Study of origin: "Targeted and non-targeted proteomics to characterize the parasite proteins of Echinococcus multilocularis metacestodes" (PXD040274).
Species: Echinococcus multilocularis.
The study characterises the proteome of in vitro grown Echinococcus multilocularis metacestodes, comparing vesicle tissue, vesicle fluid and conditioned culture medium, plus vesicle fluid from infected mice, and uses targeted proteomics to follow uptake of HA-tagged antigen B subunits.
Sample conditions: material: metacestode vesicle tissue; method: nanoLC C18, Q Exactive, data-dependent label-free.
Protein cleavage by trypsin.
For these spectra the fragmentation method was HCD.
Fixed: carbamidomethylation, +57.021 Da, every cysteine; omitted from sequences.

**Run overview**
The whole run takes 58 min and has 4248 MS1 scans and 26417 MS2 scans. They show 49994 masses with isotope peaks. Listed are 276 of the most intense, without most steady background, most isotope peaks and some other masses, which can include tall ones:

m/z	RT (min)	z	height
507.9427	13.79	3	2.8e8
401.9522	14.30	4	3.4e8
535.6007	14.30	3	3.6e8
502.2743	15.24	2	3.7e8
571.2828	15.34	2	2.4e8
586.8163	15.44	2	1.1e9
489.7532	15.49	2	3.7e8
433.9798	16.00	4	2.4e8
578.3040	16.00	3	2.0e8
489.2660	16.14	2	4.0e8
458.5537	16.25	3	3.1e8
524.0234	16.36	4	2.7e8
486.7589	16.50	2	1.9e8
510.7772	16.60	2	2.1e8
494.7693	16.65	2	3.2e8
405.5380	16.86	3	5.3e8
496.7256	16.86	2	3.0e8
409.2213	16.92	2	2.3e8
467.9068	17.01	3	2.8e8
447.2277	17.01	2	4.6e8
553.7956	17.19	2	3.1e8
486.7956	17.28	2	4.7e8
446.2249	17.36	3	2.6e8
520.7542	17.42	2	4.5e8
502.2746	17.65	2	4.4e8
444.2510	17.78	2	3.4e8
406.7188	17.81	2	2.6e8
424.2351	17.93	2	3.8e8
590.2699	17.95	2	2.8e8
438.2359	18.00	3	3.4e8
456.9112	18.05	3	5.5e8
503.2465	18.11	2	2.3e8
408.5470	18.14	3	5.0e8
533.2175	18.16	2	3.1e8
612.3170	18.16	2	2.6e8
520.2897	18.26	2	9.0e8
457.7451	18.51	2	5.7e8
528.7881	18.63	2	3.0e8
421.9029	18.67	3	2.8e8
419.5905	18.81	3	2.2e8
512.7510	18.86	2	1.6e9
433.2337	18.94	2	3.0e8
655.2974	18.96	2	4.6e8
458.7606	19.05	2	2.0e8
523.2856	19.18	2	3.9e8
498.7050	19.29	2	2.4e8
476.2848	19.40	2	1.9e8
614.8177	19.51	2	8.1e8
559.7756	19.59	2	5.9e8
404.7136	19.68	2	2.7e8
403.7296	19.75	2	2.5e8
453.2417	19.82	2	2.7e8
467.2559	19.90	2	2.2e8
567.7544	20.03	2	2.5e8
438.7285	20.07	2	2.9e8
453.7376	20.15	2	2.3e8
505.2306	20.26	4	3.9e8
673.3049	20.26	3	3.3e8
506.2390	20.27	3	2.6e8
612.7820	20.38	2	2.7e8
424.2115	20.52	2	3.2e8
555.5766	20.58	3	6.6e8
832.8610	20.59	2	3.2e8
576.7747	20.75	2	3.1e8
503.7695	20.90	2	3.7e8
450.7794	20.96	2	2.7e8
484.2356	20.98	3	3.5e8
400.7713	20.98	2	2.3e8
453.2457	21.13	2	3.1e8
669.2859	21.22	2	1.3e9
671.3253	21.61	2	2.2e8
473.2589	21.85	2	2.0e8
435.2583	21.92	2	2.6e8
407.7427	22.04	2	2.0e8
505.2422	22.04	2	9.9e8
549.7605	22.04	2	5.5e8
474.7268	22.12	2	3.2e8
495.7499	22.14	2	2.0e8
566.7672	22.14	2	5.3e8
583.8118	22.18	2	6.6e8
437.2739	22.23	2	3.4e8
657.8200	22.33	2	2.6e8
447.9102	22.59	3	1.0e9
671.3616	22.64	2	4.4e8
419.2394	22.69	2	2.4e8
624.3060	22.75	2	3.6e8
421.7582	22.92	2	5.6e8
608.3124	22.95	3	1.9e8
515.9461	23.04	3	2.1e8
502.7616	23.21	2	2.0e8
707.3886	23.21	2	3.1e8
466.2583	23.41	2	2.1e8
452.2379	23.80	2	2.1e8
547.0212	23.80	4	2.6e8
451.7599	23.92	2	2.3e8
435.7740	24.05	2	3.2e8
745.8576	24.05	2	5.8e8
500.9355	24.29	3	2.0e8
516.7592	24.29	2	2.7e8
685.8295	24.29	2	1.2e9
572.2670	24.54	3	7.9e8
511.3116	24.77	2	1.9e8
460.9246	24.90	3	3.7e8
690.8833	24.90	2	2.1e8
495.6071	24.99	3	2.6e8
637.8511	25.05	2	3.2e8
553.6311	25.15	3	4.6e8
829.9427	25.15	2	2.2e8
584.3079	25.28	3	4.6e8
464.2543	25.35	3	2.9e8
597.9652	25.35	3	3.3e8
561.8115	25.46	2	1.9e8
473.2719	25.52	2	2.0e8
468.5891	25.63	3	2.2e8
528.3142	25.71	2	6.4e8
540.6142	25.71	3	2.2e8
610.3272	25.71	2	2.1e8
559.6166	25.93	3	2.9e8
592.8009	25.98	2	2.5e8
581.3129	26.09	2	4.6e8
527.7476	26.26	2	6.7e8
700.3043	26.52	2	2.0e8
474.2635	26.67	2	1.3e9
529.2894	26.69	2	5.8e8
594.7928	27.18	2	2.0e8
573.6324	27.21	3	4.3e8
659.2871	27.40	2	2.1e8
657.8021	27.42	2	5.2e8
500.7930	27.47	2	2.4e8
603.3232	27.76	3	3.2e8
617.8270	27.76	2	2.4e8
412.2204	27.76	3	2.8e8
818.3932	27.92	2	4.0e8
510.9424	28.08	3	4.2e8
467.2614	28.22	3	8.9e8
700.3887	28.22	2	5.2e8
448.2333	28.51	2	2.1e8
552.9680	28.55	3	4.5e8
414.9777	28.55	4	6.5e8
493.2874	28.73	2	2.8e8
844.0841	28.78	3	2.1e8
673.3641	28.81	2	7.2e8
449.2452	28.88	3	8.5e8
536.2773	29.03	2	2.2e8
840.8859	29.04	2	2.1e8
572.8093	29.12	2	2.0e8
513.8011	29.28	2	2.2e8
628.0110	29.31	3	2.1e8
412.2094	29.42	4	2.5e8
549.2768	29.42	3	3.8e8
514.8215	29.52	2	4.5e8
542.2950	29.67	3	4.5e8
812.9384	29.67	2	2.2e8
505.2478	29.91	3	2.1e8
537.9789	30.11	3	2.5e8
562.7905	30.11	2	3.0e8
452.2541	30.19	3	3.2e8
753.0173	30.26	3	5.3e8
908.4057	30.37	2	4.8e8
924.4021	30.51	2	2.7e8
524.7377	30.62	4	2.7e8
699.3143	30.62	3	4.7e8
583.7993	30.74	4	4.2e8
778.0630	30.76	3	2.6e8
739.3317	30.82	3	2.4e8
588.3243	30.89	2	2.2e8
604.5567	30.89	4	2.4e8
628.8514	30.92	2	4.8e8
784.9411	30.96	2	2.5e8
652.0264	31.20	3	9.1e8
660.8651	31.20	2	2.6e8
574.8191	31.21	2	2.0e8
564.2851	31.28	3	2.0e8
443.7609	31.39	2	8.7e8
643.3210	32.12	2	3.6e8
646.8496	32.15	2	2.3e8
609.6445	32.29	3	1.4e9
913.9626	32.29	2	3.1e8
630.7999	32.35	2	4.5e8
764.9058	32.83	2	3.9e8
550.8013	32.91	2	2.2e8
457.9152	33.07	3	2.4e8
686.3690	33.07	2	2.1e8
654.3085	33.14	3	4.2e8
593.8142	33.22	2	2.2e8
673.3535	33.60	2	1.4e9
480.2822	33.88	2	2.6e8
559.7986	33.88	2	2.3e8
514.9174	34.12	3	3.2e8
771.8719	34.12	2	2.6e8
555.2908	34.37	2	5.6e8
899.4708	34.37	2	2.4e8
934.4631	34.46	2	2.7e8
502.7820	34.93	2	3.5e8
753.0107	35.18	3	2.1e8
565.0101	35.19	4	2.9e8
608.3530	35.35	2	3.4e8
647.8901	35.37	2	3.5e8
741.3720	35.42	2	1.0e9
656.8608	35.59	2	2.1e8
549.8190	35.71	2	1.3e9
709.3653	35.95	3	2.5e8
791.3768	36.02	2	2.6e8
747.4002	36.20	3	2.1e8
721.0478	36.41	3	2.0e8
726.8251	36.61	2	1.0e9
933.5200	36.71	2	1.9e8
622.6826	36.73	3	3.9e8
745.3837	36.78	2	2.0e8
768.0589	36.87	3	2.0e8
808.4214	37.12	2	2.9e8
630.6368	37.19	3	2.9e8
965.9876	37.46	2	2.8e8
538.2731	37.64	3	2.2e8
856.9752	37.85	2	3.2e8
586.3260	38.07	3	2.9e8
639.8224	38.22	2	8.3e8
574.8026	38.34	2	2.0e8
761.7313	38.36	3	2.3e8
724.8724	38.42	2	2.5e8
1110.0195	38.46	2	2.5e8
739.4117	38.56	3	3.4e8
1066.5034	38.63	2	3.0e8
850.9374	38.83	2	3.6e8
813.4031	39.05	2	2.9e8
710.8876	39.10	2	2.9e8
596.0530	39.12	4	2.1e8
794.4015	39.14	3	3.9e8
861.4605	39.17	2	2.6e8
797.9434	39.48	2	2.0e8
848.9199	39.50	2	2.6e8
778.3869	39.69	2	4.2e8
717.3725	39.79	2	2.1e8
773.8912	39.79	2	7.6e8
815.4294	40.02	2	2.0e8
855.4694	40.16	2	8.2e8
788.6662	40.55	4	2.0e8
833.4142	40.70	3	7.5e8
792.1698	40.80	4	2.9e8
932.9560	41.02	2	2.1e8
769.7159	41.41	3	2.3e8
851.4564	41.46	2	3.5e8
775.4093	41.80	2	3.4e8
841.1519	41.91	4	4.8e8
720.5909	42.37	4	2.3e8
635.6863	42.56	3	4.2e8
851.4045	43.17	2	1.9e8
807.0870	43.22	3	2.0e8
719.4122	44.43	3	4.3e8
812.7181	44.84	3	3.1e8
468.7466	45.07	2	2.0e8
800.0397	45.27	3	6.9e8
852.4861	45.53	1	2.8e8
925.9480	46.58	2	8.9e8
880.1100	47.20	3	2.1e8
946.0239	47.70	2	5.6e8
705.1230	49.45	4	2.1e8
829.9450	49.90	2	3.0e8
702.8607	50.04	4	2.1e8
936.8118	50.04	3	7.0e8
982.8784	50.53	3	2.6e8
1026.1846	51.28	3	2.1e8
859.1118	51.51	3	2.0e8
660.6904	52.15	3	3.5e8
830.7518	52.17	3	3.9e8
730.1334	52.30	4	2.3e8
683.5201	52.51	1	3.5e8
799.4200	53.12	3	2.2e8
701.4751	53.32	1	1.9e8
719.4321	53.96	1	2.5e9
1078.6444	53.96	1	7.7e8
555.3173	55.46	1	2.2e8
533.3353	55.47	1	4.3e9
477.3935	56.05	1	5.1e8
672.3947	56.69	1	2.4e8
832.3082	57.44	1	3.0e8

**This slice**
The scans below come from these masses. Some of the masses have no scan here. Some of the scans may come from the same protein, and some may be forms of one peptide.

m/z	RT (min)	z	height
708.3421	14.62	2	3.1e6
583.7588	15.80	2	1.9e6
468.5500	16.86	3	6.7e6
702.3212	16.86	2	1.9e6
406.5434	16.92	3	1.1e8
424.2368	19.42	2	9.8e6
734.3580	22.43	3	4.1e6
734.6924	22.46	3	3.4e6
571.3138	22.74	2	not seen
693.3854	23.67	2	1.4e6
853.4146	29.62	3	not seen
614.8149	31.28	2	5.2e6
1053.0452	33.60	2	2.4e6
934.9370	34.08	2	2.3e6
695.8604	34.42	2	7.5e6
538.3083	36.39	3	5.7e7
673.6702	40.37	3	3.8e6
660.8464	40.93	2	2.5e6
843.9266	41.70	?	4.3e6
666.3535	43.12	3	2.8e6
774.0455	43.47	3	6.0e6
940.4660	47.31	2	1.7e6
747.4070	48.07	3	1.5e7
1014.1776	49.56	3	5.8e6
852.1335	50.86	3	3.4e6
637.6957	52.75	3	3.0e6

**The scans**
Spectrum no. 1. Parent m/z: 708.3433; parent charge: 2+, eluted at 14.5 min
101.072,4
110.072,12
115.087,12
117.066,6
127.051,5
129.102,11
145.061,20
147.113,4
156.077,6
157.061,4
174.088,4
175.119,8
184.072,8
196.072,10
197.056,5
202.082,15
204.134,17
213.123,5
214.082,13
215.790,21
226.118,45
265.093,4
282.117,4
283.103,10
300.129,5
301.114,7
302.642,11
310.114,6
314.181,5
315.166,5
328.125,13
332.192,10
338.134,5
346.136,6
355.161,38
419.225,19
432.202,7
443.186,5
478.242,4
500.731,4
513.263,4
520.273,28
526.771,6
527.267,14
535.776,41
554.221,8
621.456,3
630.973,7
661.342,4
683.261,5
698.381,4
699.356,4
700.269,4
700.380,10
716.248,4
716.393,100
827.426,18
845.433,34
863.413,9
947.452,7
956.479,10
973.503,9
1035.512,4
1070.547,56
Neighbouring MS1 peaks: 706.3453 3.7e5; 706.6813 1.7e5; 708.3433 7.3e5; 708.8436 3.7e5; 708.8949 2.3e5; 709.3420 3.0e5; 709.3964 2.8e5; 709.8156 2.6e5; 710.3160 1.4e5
Candidate: GSSNPQEPVTSQGK (0.99)
From: Gem associated protein 5 (A0A068Y8Y5)
Explained peaks: immonium Q = 101.072; a2 = 117.066; b2-H2O = 127.051; y1-H2O = 129.102; b2 = 145.061; y1 = 147.113; internal SN-CO = 174.088; internal SN-H2O = 184.072; internal SN = 202.082; y2 = 204.134; b3-H2O = 214.082; internal PQ = 226.118; y3-H2O = 314.181; y3-NH3 = 315.166; b4-H2O = 328.125; y3 = 332.192; b4 = 346.136; internal PQE = 355.161; y4 = 419.225; b5 = 443.186; y9-H2O²⁺ = 478.242; internal PVTSQ = 513.263; y5 = 520.273; y10-H2O²⁺ = 526.771; y10-NH3²⁺ = 527.267; y10²⁺ = 535.776; b6-NH3 = 554.221; b7-NH3 = 683.261; y7-H2O = 698.381; y7 = 716.393; y8-H2O = 827.426; y8 = 845.433; y9-NH3 = 956.479; y9 = 973.503; y10 = 1070.547

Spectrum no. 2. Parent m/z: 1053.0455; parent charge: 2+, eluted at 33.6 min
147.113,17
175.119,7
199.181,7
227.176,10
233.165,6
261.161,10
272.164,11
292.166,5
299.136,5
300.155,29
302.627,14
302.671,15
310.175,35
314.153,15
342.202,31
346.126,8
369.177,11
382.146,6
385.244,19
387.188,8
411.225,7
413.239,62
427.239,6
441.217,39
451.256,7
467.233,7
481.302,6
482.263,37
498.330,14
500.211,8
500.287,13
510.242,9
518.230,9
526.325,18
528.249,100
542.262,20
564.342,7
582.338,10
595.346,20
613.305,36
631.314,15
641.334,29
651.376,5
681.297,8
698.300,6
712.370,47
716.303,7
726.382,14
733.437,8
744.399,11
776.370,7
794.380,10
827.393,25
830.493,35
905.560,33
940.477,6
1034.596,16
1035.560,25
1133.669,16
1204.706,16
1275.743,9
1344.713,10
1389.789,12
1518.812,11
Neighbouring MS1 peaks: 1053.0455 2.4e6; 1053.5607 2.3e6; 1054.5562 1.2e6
Candidate: [Acetyl]-ATEDKENAAVEPLLVPNPR (0.90)
From: Ribonucleoside diphosphate reductase subunit (EmuJ_000437000, A0A068Y215)
Explained peaks: y1 = 175.119; y5 = 582.338; b6-H2O = 698.300; b6 = 716.303; y8 = 905.560; y9 = 1034.596; y10 = 1133.669; y11 = 1204.706; y12 = 1275.743; y13 = 1389.789; y14 = 1518.812

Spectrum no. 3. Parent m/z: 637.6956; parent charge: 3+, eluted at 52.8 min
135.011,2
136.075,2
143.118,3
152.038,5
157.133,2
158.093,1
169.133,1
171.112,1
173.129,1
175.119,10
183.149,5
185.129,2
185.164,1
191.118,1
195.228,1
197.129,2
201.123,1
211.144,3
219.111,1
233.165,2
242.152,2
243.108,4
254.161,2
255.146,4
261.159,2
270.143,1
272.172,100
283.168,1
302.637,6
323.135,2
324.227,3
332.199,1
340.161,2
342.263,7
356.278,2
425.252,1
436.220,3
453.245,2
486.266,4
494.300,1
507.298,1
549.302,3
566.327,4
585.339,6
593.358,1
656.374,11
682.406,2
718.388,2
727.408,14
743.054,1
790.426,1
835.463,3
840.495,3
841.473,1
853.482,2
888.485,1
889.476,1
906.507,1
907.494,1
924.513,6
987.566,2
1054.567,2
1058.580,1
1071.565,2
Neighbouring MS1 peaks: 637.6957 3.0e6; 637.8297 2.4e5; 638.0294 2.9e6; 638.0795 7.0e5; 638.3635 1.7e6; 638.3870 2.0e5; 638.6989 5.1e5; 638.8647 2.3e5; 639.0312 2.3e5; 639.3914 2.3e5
Candidate: AGNPILSTVAFLAAVVDPR (0.99)
From: SWI:SNF complex subunit SMARCC2 (EmuJ_001118700, A0A068YJG8)
Explained peaks: internal VA-CO = 143.118; internal LA-CO = 157.133; y1-NH3 = 158.093; internal VA = 171.112; internal LS-CO = 173.129; y1 = 175.119; internal PI-CO = 183.149; internal LA = 185.129; internal AF-CO = 191.118; internal LS = 201.123; internal PI = 211.144; internal AF = 219.111; internal FL-CO = 233.165; internal AAV = 242.152; b3 = 243.108; y2-H2O = 254.161; y2-NH3 = 255.146; internal FL = 261.159; y2 = 272.172; b4-NH3 = 323.135; internal PIL = 324.227; internal AFL = 332.199; b4 = 340.161; a5 = 425.252; b5-NH3 = 436.220; b5 = 453.245; y4 = 486.266; b6-NH3 = 549.302; b6 = 566.327; y5 = 585.339; y6 = 656.374; y7 = 727.408; b9-H2O = 835.463; y8 = 840.495; b9 = 853.482; b10-H2O = 906.507; b10-NH3 = 907.494; b10 = 924.513; y9 = 987.566; b11-NH3 = 1054.567

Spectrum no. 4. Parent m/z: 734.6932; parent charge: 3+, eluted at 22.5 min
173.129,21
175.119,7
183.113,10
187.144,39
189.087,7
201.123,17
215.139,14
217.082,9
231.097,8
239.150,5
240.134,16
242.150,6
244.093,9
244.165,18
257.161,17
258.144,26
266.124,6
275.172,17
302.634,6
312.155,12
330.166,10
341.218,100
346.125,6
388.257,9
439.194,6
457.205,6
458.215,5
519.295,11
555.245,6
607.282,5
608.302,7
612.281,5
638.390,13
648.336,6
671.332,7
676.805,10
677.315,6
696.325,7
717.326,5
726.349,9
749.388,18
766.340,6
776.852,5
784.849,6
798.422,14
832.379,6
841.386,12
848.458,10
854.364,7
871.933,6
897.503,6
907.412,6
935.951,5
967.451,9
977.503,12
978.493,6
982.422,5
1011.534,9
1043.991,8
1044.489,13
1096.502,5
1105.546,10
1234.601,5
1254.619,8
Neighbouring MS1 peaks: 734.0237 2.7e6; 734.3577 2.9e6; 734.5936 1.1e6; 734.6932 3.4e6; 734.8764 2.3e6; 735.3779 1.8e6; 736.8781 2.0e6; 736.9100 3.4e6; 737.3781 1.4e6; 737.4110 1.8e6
Candidate: ISEEKNEHQQEVTEMLQK isolated at M+2 (0.99)
From: Brefeldin A inhibited guanine (EmuJ_000708200, A0A068Y4W7)
Explained peaks: a2 = 173.129; b2-H2O = 183.113; b2 = 201.123; y2-H2O = 257.161; y2-NH3 = 258.144; y2 = 275.172; b3-H2O = 312.155; b3 = 330.166; internal SEE = 346.125; y3 = 388.257; y4 = 519.295; y10-H2O²⁺ = 608.302; b10²⁺ = 612.281; y5 = 648.336; b11²⁺ = 676.805; y11-NH3²⁺ = 677.315; y17³⁺ = 696.325; b12-H2O²⁺ = 717.326; b12²⁺ = 726.349; y6 = 749.388; b13²⁺ = 776.852; b14-H2O²⁺ = 832.379; b14²⁺ = 841.386; y7 = 848.458; y15²⁺ = 935.951; b8 = 967.451; y8 = 977.503; y17²⁺ = 1043.991; y17²⁺+i = 1044.489; y9 = 1105.546

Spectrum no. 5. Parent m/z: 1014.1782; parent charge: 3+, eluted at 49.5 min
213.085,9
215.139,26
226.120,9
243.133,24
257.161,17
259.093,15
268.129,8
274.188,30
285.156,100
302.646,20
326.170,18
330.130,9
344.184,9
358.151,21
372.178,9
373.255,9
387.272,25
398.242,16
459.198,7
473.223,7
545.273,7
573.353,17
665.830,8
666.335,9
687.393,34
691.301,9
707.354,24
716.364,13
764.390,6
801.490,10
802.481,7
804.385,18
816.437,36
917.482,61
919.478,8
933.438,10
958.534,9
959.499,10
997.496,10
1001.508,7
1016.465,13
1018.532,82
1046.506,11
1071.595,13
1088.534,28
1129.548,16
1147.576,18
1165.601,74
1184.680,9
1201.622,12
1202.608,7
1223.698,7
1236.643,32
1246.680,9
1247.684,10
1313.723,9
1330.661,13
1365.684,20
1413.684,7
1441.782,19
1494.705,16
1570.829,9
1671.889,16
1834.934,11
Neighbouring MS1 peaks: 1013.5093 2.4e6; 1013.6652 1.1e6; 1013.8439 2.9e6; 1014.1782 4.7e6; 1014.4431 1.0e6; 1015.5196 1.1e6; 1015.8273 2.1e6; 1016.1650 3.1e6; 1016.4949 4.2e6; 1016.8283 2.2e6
Candidate: NAVIGNKDFELETLEEAFTTENWIVR isolated at M+2 (0.99)
From: Dolichyl-diphosphooligosaccharide--protein glycosyltransferase subunit STT3A (EmuJ_000999300, A0A068YBW5)
Explained peaks: internal TL = 215.139; internal EL = 243.133; a3 = 257.161; internal EE = 259.093; b3-NH3 = 268.129; y2 = 274.188; b3 = 285.156; internal LET-H2O = 326.170; internal EEA = 330.130; internal LET = 344.184; internal ELE = 372.178; y3 = 387.272; b4 = 398.242; internal ELET = 473.223; y4 = 573.353; b12²⁺ = 665.830; b12²⁺+i = 666.335; y5 = 687.393; b13-H2O²⁺ = 707.354; b13²⁺ = 716.364; b14-NH3²⁺ = 764.390; y6 = 816.437; y7 = 917.482; b9 = 959.499; y8-NH3 = 1001.508; y8 = 1018.532; b10 = 1088.534; y9-H2O = 1147.576; y9 = 1165.601; b11 = 1201.622; y10 = 1236.643; b12 = 1330.661; y11 = 1365.684; b13-H2O = 1413.684; y12 = 1494.705

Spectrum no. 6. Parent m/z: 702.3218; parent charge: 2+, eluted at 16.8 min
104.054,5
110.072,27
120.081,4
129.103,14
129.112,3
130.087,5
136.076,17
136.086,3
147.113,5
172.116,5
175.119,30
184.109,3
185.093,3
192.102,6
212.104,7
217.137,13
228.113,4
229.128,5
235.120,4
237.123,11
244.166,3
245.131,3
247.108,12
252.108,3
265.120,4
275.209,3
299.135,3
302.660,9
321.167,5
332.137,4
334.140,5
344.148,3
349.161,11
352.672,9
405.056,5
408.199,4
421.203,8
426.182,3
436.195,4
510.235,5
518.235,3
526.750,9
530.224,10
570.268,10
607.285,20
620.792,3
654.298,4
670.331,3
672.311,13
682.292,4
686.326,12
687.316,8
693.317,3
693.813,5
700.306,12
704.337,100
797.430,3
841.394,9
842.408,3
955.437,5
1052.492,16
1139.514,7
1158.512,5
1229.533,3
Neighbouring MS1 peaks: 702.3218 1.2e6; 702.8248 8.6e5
Candidate: YTSPNHPPGYDR (0.99)
From: Dolichyl-diphosphooligosaccharide--protein glycosyltransferase subunit STT3A (EmuJ_000999300, A0A068YBW5)
Explained peaks: immonium H = 110.072; immonium R = 129.112; immonium Y = 136.076; y1 = 175.119; internal PN-CO = 184.109; internal SP = 185.093; internal PN = 212.104; internal HP = 235.120; a2 = 237.123; b2-H2O = 247.108; internal NH = 252.108; b2 = 265.120; internal SPN = 299.135; b3-H2O = 334.140; internal PNH = 349.161; y6²⁺ = 352.672; y7²⁺ = 421.203; internal SPNH = 436.195; y4 = 510.235; y9-NH3²⁺ = 518.235; y9²⁺ = 526.750; internal PPGYD = 530.224; y10²⁺ = 570.268; y5 = 607.285; y11²⁺ = 620.792; a6 = 672.311; b6-H2O = 682.292; y6-H2O = 686.326; y6-NH3 = 687.316; p-H2O²⁺ = 693.317; p-NH3²⁺ = 693.813; b6 = 700.306; y6 = 704.337; y7 = 841.394; y8 = 955.437; y9 = 1052.492; y10 = 1139.514; b11 = 1229.533

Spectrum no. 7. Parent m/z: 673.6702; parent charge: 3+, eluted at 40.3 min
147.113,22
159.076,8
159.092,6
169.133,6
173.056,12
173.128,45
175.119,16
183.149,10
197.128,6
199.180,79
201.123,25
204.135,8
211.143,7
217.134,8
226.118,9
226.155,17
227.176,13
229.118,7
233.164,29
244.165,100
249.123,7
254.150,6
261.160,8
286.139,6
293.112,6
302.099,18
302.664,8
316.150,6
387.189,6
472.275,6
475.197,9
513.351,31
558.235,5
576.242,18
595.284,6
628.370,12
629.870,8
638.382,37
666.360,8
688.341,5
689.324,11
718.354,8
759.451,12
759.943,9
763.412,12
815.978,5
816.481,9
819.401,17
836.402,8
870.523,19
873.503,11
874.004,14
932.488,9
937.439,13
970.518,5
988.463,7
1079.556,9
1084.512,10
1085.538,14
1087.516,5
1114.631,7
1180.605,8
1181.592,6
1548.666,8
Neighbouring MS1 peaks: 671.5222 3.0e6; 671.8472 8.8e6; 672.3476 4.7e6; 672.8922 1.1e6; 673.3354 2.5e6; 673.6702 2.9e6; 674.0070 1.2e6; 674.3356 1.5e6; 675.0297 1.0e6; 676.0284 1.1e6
Candidate: no peptide assigned

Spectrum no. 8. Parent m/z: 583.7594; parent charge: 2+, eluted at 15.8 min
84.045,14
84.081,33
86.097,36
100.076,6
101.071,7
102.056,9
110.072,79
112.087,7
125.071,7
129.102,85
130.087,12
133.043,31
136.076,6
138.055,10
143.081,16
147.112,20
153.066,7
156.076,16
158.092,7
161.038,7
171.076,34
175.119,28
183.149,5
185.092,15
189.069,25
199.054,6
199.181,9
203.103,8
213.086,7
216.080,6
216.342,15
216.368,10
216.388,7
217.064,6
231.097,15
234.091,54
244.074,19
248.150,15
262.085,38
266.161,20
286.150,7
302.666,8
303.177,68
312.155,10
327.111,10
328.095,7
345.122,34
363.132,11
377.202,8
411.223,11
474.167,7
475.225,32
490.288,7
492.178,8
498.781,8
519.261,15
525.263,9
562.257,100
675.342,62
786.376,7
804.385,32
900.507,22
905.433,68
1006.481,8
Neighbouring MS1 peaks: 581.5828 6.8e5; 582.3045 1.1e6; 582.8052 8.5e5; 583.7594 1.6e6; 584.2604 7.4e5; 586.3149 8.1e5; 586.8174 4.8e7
Candidate: CTTELSGDAGR (0.99)
From: DNA topoisomerase (EmuJ_000718300, A0A068Y8Q8)
Explained peaks: immonium E-H2O = 84.045; immonium L/I = 86.097; immonium E = 102.056; immonium R-NH3 = 112.087; a1 = 133.043; y1-NH3 = 158.092; y1 = 175.119; internal TT-H2O = 185.092; internal TT = 203.103; internal TE-H2O = 213.086; internal TE = 231.097; a2 = 234.091; b2-H2O = 244.074; b2 = 262.085; y3-NH3 = 286.150; y3 = 303.177; b3-H2O = 345.122; b3 = 363.132; b4-H2O = 474.167; y5 = 475.225; b4 = 492.178; y6 = 562.257; y7 = 675.342; y8-H2O = 786.376; y8 = 804.385; y9 = 905.433; y10 = 1006.481

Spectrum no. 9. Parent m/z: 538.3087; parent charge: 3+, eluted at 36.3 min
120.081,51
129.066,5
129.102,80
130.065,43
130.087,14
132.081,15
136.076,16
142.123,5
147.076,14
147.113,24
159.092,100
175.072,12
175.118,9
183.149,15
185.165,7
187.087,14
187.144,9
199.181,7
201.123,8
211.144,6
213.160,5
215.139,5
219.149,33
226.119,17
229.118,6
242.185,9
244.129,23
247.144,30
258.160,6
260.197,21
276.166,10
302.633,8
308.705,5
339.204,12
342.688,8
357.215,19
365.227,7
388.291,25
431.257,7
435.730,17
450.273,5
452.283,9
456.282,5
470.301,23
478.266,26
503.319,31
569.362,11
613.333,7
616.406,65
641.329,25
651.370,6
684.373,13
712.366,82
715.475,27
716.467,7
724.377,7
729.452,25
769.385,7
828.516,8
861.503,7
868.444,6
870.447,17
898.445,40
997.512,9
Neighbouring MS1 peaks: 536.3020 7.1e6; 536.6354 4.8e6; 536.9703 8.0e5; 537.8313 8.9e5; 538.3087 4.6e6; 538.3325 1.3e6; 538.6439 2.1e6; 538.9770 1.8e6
Candidate: none found

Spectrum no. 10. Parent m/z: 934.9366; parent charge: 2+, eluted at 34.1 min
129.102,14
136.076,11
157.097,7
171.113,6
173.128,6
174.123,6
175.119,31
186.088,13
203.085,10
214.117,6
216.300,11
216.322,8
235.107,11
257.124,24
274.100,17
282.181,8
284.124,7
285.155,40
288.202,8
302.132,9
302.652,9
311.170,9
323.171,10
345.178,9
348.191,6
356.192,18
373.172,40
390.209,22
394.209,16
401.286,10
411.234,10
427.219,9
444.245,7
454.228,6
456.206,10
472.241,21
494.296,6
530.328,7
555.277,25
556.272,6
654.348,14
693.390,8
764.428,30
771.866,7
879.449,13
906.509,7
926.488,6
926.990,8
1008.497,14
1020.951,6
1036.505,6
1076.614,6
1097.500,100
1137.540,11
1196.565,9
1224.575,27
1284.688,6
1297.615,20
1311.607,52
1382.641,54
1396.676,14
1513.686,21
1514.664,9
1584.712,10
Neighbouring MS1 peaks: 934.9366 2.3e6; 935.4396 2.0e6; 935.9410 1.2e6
Candidate: VGQAMASSEEDAYEILR (0.99)
From: Dolichyl-diphosphooligosaccharide--protein glycosyltransferase subunit STT3A (EmuJ_000999300, A0A068YBW5)
Explained peaks: a2 = 129.102; immonium Y = 136.076; b2 = 157.097; y1 = 175.119; internal GQA = 257.124; b3 = 285.155; y2 = 288.202; b4 = 356.192; y3 = 401.286; y4 = 530.328; y5 = 693.390; y6 = 764.428; y7 = 879.449; y8 = 1008.497; y9 = 1137.540; y10 = 1224.575; y11 = 1311.607; y12 = 1382.641; y13 = 1513.686; y14 = 1584.712
Probable second peptide in the scan: VSDAVVTVPAYFNDSQR/2 at m/z 934.46, with b3 = 302.132; b4 = 373.172; y3 = 390.209; b5 = 472.241; y9 = 1097.500; y10 = 1196.565; y11 = 1297.615; y12 = 1396.676

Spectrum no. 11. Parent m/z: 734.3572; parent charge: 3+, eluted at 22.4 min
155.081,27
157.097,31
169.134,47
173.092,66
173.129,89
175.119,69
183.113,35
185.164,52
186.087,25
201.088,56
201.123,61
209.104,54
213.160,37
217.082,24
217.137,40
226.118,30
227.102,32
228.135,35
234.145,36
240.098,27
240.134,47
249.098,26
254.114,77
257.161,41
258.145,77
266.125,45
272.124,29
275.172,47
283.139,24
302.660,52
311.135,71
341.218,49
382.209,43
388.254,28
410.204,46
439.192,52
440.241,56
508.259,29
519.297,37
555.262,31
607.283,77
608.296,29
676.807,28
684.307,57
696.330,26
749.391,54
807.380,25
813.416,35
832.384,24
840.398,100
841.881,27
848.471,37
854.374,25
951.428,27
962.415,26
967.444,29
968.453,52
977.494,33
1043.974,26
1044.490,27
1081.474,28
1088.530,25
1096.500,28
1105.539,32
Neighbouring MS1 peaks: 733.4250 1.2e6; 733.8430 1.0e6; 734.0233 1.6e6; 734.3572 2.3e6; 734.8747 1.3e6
Candidate: ISEEKNEHQQEVTEMLQK isolated at M+1 (0.99)
From: Brefeldin A inhibited guanine (EmuJ_000708200, A0A068Y4W7)
Explained peaks: a2 = 173.129; b2-H2O = 183.113; b2 = 201.123; y2-H2O = 257.161; y2-NH3 = 258.145; y2 = 275.172; y3 = 388.254; y4 = 519.297; y10-H2O²⁺ = 608.296; b11²⁺ = 676.807; b6-NH3 = 684.307; y17³⁺ = 696.330; y6 = 749.391; y13²⁺ = 807.380; b14-H2O²⁺ = 832.384; b8 = 967.444; b8+i = 968.453; y8 = 977.494; y17²⁺ = 1043.974; y9-NH3 = 1088.530; y9 = 1105.539

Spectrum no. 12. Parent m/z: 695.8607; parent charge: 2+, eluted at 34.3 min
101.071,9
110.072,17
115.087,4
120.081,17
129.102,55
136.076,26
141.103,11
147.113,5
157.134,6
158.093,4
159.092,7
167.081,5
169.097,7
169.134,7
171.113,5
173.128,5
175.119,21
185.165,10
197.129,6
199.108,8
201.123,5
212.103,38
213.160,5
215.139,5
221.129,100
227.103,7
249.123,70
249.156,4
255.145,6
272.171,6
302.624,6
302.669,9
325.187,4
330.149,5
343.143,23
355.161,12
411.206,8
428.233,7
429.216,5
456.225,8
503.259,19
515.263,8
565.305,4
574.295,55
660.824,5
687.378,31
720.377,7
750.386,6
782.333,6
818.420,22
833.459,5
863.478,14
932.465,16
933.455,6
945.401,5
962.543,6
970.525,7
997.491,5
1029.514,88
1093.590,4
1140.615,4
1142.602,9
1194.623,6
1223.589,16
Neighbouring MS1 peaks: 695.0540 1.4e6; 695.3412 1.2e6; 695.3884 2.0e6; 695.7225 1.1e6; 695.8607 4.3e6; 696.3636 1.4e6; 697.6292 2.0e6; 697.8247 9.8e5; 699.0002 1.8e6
Candidate: TFLPNMIAGSSPR (0.99)
From: Dolichyl-diphosphooligosaccharide--protein glycosyltransferase subunit STT3A (EmuJ_000999300, A0A068YBW5)
Explained peaks: immonium F = 120.081; y1-NH3 = 158.093; y1 = 175.119; internal PN = 212.103; a2 = 221.129; b2 = 249.123; y2-NH3 = 255.145; y2 = 272.171; internal LPN = 325.187; internal PNM = 343.143; internal LPNM = 456.225; y5 = 503.259; y10²⁺ = 515.263; y6 = 574.295; y7 = 687.378; y8 = 818.420; y9 = 932.465; y10 = 1029.514; y11 = 1142.602

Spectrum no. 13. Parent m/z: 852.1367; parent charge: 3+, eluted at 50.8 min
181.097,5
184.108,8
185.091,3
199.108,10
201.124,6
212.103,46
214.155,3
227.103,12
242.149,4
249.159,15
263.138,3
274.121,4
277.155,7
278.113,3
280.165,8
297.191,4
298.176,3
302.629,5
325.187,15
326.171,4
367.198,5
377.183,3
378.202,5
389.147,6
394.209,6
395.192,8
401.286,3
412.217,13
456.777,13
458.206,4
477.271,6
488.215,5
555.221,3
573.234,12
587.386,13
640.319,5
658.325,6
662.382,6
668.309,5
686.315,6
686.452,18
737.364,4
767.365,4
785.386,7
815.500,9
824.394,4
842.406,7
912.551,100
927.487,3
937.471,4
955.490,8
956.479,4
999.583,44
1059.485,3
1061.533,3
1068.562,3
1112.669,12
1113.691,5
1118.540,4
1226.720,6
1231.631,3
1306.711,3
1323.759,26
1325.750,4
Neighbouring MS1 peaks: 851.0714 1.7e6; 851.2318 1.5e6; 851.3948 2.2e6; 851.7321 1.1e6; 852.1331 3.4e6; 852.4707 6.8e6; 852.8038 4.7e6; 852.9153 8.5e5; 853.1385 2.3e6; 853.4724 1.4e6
Candidate: LYPTVCDLVGLPNLSPEVSVLLR (0.99)
From: Brefeldin A inhibited guanine (EmuJ_000708200, A0A068Y4W7)
Explained peaks: internal PT-H2O = 181.097; internal PN-CO = 184.108; internal SP = 185.091; internal PT = 199.108; internal TV = 201.124; internal PN = 212.103; internal PE = 227.103; a2 = 249.159; b2 = 277.155; internal PTV-H2O = 280.165; internal PTV = 298.176; internal LPN = 325.187; internal PEV = 326.171; internal CDL = 389.147; y3 = 401.286; internal PNLS = 412.217; y8²⁺ = 456.777; internal PTVC = 458.206; internal VCDL = 488.215; internal PTVCD = 573.234; y5 = 587.386; y12²⁺ = 662.382; internal PTVCDL = 686.315; y6 = 686.452; y7 = 815.500; y8 = 912.551; y9 = 999.583; b9 = 1061.533; y10 = 1112.669; b10 = 1118.540; y11 = 1226.720; b11 = 1231.631; y12-NH3 = 1306.711; y12 = 1323.759

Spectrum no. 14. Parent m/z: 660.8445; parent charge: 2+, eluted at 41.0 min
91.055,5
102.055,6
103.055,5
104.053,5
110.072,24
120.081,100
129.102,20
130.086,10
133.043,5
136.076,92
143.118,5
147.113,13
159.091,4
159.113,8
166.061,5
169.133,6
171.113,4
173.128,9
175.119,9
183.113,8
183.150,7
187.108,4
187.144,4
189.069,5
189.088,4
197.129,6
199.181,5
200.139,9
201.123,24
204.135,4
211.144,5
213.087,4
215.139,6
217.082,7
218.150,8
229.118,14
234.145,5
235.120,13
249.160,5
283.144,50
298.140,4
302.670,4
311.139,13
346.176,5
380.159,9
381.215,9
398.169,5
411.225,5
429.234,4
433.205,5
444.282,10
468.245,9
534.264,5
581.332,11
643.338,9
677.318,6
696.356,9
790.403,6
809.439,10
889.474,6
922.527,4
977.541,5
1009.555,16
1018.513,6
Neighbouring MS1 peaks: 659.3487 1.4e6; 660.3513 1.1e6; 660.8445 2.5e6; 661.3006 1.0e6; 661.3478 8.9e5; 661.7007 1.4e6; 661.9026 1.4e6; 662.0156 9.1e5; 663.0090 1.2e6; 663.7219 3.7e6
Candidate: FYSLLDLSYAK isolated at M+1 (0.90)
From: Dolichyl-diphosphooligosaccharide--protein glycosyltransferase subunit STT3A (EmuJ_000999300, A0A068YBW5)
Explained peaks: immonium F = 120.081; y1-H2O = 129.102; y1-NH3 = 130.086; immonium Y = 136.076; y1 = 147.113; y2-H2O = 200.139; y2-NH3 = 201.123; y2 = 218.150; internal LD = 229.118; a2 = 283.144; b2 = 311.139; b3-H2O = 380.159; y3 = 381.215; b3 = 398.169; internal SLLD = 429.234; y4 = 468.245; y5 = 581.332; y6 = 696.356; y7 = 809.439; y8 = 922.527; y9 = 1009.555

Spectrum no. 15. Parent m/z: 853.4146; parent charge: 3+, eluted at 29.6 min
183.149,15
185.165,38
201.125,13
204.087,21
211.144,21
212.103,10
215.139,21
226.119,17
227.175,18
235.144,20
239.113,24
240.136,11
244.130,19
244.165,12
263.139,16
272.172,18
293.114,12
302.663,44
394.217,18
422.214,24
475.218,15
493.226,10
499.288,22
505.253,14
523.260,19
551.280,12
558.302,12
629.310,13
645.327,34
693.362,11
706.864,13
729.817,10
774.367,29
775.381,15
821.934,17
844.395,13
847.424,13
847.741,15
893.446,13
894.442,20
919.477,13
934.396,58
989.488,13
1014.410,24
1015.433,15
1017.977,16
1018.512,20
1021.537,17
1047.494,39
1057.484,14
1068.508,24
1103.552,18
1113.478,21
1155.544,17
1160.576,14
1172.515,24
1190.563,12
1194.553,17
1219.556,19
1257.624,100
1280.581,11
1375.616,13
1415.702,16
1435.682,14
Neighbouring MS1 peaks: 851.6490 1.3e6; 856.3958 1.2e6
Candidate: GNLHTFNCIDKPLLCESASQPR isolated at M+1 (0.99)
From: Gem associated protein 5 (A0A068Y8Y5)
Explained peaks: y4²⁺ = 244.130; y2 = 272.172; a4 = 394.217; b4 = 422.214; b5-H2O = 505.253; b5 = 523.260; y5 = 558.302; y11²⁺ = 629.310; y6 = 645.327; y12²⁺ = 693.362; y7 = 774.367; y8 = 934.396; y17²⁺ = 1017.977; y9 = 1047.494; b9 = 1057.484; y18²⁺ = 1068.508; y10 = 1160.576; b10 = 1172.515; y11 = 1257.624

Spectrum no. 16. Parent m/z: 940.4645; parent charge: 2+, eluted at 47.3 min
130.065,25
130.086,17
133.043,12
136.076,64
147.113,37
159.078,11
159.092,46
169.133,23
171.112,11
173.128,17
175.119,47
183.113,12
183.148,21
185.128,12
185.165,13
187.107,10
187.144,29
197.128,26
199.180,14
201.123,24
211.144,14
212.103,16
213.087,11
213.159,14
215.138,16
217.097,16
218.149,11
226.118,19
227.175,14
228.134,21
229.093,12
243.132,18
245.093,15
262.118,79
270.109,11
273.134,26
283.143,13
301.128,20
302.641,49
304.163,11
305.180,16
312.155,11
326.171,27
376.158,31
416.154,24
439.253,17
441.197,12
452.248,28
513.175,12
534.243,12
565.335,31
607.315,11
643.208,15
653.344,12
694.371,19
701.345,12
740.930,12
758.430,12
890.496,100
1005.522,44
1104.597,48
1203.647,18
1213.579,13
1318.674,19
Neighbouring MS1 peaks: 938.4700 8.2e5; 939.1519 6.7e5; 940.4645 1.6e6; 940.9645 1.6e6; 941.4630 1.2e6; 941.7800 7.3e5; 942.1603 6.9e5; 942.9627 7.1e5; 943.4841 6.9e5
Candidate: FNNWDVVDPVELFSAK (0.99)
From: DNA topoisomerase (EmuJ_000718300, A0A068Y8Q8)
Explained peaks: y1-NH3 = 130.086; y1 = 147.113; internal SA = 159.078; immonium W = 159.092; internal PV-CO = 169.133; internal PV = 197.128; y2-NH3 = 201.123; internal DP = 213.087; internal EL-CO = 215.138; y2 = 218.149; internal NN = 229.093; internal EL = 243.132; b2-NH3 = 245.093; b2 = 262.118; internal NW-CO = 273.134; internal NW = 301.128; y3 = 305.180; internal VDP = 312.155; internal PVE = 326.171; b3 = 376.158; internal NWD = 416.154; internal PVEL = 439.253; internal DPVE = 441.197; y4 = 452.248; y5 = 565.335; y6 = 694.371; y8 = 890.496; y9 = 1005.522; y10 = 1104.597; y11 = 1203.647; y12 = 1318.674

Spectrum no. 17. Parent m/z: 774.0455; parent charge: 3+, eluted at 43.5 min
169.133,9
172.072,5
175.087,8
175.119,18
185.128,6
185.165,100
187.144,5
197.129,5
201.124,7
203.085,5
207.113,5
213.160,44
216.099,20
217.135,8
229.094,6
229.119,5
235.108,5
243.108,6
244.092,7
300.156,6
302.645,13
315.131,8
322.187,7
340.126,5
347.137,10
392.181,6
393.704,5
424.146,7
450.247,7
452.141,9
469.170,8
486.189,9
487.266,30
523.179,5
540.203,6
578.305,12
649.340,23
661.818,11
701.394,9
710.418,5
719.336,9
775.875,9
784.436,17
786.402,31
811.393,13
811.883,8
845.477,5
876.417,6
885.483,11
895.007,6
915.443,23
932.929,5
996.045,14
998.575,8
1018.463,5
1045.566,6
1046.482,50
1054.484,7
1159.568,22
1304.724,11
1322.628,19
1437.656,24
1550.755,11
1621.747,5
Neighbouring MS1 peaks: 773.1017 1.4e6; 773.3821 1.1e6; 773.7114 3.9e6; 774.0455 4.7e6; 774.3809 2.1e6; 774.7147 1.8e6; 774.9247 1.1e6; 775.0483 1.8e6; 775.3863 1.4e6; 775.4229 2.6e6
Candidate: VIAGNNEALDYIMEHAQQFR isolated at M+1 (0.98)
From: Malonyl coenzyme A acyl carrier protein transacylase (EmuJ_000839400, A0A068Y7M9)
Explained peaks: internal GN = 172.072; y1 = 175.119; internal IA = 185.128; a2 = 185.165; internal LD-CO = 201.124; b2 = 213.160; internal NE-CO = 216.099; internal NN = 229.094; internal LD = 229.119; internal AGN = 243.108; internal NE = 244.092; internal ALD = 300.156; internal NEA = 315.131; y2 = 322.187; internal LDY = 392.181; y6²⁺ = 393.704; y3 = 450.247; y4 = 578.305; y5 = 649.340; y10²⁺ = 661.818; y11²⁺ = 719.336; y12²⁺ = 775.875; y6 = 786.402; y13²⁺ = 811.393; y7 = 915.443; y15²⁺ = 932.929; y17²⁺ = 1018.463; y8 = 1046.482; y9 = 1159.568; y10 = 1322.628; y11 = 1437.656

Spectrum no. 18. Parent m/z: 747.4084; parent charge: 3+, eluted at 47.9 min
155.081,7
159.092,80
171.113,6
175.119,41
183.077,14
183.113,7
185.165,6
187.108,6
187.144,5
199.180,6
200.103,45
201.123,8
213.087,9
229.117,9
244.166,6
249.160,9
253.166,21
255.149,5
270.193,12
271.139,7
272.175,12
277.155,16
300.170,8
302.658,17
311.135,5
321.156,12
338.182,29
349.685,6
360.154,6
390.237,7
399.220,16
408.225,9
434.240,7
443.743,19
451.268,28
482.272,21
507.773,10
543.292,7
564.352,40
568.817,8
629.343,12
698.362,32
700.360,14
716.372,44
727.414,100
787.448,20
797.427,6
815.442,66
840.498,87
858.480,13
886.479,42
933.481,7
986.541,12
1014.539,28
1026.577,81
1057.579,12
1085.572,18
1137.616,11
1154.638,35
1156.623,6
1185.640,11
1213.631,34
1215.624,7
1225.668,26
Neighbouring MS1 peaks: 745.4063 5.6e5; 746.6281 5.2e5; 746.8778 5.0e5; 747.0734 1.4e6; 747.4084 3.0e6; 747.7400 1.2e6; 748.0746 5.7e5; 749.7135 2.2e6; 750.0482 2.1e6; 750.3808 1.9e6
Candidate: no reliable match

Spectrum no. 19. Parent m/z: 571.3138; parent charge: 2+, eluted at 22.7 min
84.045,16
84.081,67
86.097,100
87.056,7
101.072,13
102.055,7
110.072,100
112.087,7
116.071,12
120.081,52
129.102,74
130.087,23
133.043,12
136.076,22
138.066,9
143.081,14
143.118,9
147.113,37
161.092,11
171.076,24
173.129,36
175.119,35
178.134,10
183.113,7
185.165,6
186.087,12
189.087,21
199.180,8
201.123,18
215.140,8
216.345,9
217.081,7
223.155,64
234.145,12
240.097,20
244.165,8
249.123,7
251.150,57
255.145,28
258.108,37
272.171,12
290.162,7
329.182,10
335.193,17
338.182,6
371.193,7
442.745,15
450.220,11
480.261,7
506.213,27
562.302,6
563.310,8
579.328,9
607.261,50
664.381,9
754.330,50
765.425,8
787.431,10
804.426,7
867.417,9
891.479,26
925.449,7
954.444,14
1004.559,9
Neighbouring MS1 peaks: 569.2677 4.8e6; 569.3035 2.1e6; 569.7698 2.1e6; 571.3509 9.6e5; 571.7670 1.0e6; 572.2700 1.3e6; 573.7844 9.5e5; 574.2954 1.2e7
Candidate: HLSLQIDTSK (0.99)
From: DNA topoisomerase (EmuJ_000718300, A0A068Y8Q8)
Explained peaks: immonium Q-NH3 = 84.045; immonium K-NH3 = 84.081; immonium L/I = 86.097; immonium Q = 101.072; immonium H = 110.072; y1-H2O = 129.102; y1-NH3 = 130.087; y1 = 147.113; a2 = 223.155; y2 = 234.145; b2 = 251.150; b5²⁺ = 290.162; internal SLQ = 329.182; y3 = 335.193; b3 = 338.182; y4 = 450.220; y5 = 563.310; b5 = 579.328; y8 = 891.479; y9 = 1004.559

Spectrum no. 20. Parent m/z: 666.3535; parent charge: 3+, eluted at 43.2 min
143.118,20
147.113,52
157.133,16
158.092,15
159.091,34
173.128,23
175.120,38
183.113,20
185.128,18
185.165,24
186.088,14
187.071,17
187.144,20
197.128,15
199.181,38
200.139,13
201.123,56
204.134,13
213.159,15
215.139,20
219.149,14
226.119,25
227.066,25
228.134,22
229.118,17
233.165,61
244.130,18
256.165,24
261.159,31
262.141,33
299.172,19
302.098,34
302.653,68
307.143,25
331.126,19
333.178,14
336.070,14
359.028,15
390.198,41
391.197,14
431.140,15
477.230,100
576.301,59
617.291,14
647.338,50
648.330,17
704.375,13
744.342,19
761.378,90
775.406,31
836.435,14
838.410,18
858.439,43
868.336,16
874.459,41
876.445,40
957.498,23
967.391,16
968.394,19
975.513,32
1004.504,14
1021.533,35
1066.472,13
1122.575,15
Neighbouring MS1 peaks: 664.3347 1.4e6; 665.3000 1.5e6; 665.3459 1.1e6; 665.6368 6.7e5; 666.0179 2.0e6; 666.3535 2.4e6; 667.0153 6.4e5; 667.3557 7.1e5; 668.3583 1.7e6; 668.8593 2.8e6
Candidate: LFDKEAATVFLNAVSGADK isolated at M+1 (0.99)
From: DNA topoisomerase (EmuJ_000718300, A0A068Y8Q8)
Explained peaks: y1 = 147.113; internal NA-CO = 158.092; internal TV-CO = 173.128; internal TV-H2O = 183.113; internal NA = 186.088; internal AD = 187.071; internal LN-CO = 200.139; internal TV = 201.123; internal LN = 228.134; a2 = 233.165; y2-H2O = 244.130; b2 = 261.159; y2 = 262.141; internal LNA = 299.172; internal SGAD = 331.126; y3 = 333.178; y4 = 390.198; internal FDK = 391.197; y5 = 477.230; y6 = 576.301; y7 = 647.338; y8-NH3 = 744.342; y8 = 761.378; b7 = 775.406; b8-H2O = 858.439; y9 = 874.459; b8 = 876.445; b9-H2O = 957.498; b9 = 975.513; y10-NH3 = 1004.504; y10 = 1021.533; b10 = 1122.575

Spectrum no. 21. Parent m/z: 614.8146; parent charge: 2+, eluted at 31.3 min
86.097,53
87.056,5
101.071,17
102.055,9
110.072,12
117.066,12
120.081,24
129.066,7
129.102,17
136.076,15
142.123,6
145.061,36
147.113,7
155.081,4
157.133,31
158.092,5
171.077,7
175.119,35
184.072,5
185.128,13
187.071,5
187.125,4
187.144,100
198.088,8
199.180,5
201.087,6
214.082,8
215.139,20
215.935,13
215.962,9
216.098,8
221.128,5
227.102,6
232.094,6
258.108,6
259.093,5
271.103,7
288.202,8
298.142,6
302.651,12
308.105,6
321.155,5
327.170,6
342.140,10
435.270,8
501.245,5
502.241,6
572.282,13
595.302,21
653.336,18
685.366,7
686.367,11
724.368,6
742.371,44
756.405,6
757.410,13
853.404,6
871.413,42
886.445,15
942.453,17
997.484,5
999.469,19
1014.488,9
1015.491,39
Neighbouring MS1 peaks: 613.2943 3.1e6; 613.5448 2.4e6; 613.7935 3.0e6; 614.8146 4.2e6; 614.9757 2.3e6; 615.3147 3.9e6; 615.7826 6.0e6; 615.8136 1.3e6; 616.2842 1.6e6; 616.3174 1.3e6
Candidate: TIEEAIAYYR (0.99)
From: Brefeldin A inhibited guanine (EmuJ_000708200, A0A068Y4W7)
Explained peaks: immonium L/I = 86.097; immonium E = 102.055; immonium Y = 136.076; y1-NH3 = 158.092; y1 = 175.119; a2 = 187.144; b2 = 215.139; y2-NH3 = 321.155; y3 = 501.245; y4 = 572.282; y5 = 685.366; y6 = 756.405; y8 = 1014.488

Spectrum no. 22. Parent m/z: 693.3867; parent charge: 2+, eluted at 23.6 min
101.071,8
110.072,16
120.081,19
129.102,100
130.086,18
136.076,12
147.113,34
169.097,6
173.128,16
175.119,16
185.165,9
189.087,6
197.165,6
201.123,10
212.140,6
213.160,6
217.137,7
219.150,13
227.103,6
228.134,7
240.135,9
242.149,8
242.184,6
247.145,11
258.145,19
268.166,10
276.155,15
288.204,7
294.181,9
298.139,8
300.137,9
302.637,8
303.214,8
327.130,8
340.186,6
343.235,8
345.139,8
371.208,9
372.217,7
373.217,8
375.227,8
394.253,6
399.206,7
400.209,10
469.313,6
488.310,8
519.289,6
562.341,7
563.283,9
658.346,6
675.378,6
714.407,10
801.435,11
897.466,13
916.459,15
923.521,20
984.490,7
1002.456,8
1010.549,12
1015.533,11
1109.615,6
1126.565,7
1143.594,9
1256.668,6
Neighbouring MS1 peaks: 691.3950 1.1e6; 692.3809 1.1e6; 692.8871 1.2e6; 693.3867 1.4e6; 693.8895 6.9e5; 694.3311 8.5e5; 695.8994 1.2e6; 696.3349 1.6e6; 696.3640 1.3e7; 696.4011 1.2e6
Candidate: KLQVDSPELVEK isolated at M+1 (0.99)
From: Malonyl coenzyme A acyl carrier protein transacylase (EmuJ_000839400, A0A068Y7M9)
Explained peaks: immonium Q = 101.071; y1-H2O = 129.102; y1-NH3 = 130.086; y1 = 147.113; b2 = 242.184; y2-H2O = 258.145; y2 = 276.155; internal PEL = 340.186; y3 = 375.227; b4 = 469.313; y4 = 488.310; y10-H2O²⁺ = 563.283; y6 = 714.407; y7 = 801.435; b8 = 897.466; y8 = 916.459; b9 = 1010.549; y9 = 1015.533; b10 = 1109.615; y10-NH3 = 1126.565; y10 = 1143.594; y11 = 1256.668

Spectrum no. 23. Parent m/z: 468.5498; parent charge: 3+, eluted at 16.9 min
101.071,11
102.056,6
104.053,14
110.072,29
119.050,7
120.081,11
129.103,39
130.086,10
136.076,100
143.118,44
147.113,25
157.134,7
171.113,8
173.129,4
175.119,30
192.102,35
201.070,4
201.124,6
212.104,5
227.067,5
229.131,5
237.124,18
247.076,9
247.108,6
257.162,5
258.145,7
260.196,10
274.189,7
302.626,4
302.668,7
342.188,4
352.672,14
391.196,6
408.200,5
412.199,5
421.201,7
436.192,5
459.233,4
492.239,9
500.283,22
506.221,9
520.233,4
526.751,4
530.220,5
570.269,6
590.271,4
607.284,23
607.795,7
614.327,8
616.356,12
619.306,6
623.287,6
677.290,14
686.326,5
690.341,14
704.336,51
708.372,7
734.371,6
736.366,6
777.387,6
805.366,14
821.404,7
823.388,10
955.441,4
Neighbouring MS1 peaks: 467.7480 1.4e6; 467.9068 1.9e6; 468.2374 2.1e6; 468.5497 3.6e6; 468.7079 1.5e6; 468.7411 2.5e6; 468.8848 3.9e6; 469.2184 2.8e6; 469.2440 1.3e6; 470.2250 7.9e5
Same neutral mass as scan 6, at another charge and at about the same time. Recurring here: that scan's y1, y5, y6, y6²⁺, y7²⁺, y8, y9²⁺ and y10²⁺.
Candidate: YTSPNHPPGYDR (0.99)
From: Dolichyl-diphosphooligosaccharide--protein glycosyltransferase subunit STT3A (EmuJ_000999300, A0A068YBW5)
Explained peaks: immonium H = 110.072; immonium Y = 136.076; y1 = 175.119; a2 = 237.124; b2-H2O = 247.108; y6²⁺ = 352.672; y7-H2O²⁺ = 412.199; y7²⁺ = 421.201; internal SPNH = 436.192; y9²⁺ = 526.751; y10²⁺ = 570.269; y5 = 607.284; y6-H2O = 686.326; y6 = 704.336; y7-H2O = 823.388; y8 = 955.441

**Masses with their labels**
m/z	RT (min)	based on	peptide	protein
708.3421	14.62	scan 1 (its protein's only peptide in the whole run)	GSSNPQEPVTSQGK	Gem associated protein 5 (A0A068Y8Y5) (rests on one peptide)
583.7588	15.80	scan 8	CTTELSGDAGR	DNA topoisomerase (A0A068Y8Q8)
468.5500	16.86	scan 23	YTSPNHPPGYDR	Dolichyl-diphosphooligosaccharide--protein glycosyltransferase subunit STT3A (A0A068YBW5)
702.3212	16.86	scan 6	YTSPNHPPGYDR	Dolichyl-diphosphooligosaccharide--protein glycosyltransferase subunit STT3A (A0A068YBW5)
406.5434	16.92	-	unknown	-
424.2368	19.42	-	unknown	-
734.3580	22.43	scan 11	ISEEKNEHQQEVTEMLQK isolated at M+1	Brefeldin A inhibited guanine (A0A068Y4W7)
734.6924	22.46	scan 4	ISEEKNEHQQEVTEMLQK isolated at M+2	Brefeldin A inhibited guanine (A0A068Y4W7)
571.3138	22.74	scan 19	HLSLQIDTSK	DNA topoisomerase (A0A068Y8Q8)
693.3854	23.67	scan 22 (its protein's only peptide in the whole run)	KLQVDSPELVEK isolated at M+1	Malonyl coenzyme A acyl carrier protein transacylase (A0A068Y7M9) (rests on one peptide)
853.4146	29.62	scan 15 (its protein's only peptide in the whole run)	GNLHTFNCIDKPLLCESASQPR isolated at M+1	Gem associated protein 5 (A0A068Y8Y5) (rests on one peptide)
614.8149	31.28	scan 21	TIEEAIAYYR	Brefeldin A inhibited guanine (A0A068Y4W7)
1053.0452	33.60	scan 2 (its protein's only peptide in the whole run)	[Acetyl]-ATEDKENAAVEPLLVPNPR	Ribonucleoside diphosphate reductase subunit (A0A068Y215) (rests on one peptide)
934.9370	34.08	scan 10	VGQAMASSEEDAYEILR	Dolichyl-diphosphooligosaccharide--protein glycosyltransferase subunit STT3A (A0A068YBW5)
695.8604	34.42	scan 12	TFLPNMIAGSSPR	Dolichyl-diphosphooligosaccharide--protein glycosyltransferase subunit STT3A (A0A068YBW5)
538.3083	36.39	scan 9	unknown	-
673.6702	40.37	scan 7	unknown	-
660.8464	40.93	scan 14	FYSLLDLSYAK isolated at M+1	Dolichyl-diphosphooligosaccharide--protein glycosyltransferase subunit STT3A (A0A068YBW5)
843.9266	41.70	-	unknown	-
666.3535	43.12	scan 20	LFDKEAATVFLNAVSGADK isolated at M+1	DNA topoisomerase (A0A068Y8Q8)
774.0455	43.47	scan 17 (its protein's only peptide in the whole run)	VIAGNNEALDYIMEHAQQFR isolated at M+1	Malonyl coenzyme A acyl carrier protein transacylase (A0A068Y7M9) (rests on one peptide)
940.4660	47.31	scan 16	FNNWDVVDPVELFSAK	DNA topoisomerase (A0A068Y8Q8)
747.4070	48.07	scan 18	unknown	-
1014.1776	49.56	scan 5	NAVIGNKDFELETLEEAFTTENWIVR isolated at M+2	Dolichyl-diphosphooligosaccharide--protein glycosyltransferase subunit STT3A (A0A068YBW5)
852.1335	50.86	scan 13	LYPTVCDLVGLPNLSPEVSVLLR	Brefeldin A inhibited guanine (A0A068Y4W7)
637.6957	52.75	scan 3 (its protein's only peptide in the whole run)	AGNPILSTVAFLAAVVDPR	SWI:SNF complex subunit SMARCC2 (A0A068YJG8) (rests on one peptide)

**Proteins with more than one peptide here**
- Scans 1 and 15: 2 peptides of Gem associated protein 5 (A0A068Y8Y5). These scans cover residues 281-294 and 319-340 of its 1234 residues.
- Scans 4, 11, 13 and 21: 3 peptides of Brefeldin A inhibited guanine (EmuJ_000708200, A0A068Y4W7). These scans cover residues 1892-1919 and 1957-1979 of its 1988 residues.
- Scans 5, 6, 10, 12, 14 and 23: 5 peptides of Dolichyl-diphosphooligosaccharide--protein glycosyltransferase subunit STT3A (EmuJ_000999300, A0A068YBW5). These scans cover residues 287-297, 385-397, 540-556, 636-647 and 650-675 of its 688 residues.
- Scans 8, 16, 19 and 20: 4 peptides of DNA topoisomerase (EmuJ_000718300, A0A068Y8Q8). These scans cover residues 94-109, 284-302, 415-425 and 807-816 of its 885 residues.
- Scans 17 and 22: 2 peptides of Malonyl coenzyme A acyl carrier protein transacylase (EmuJ_000839400, A0A068Y7M9). These scans cover residues 125-136 and 230-249 of its 368 residues.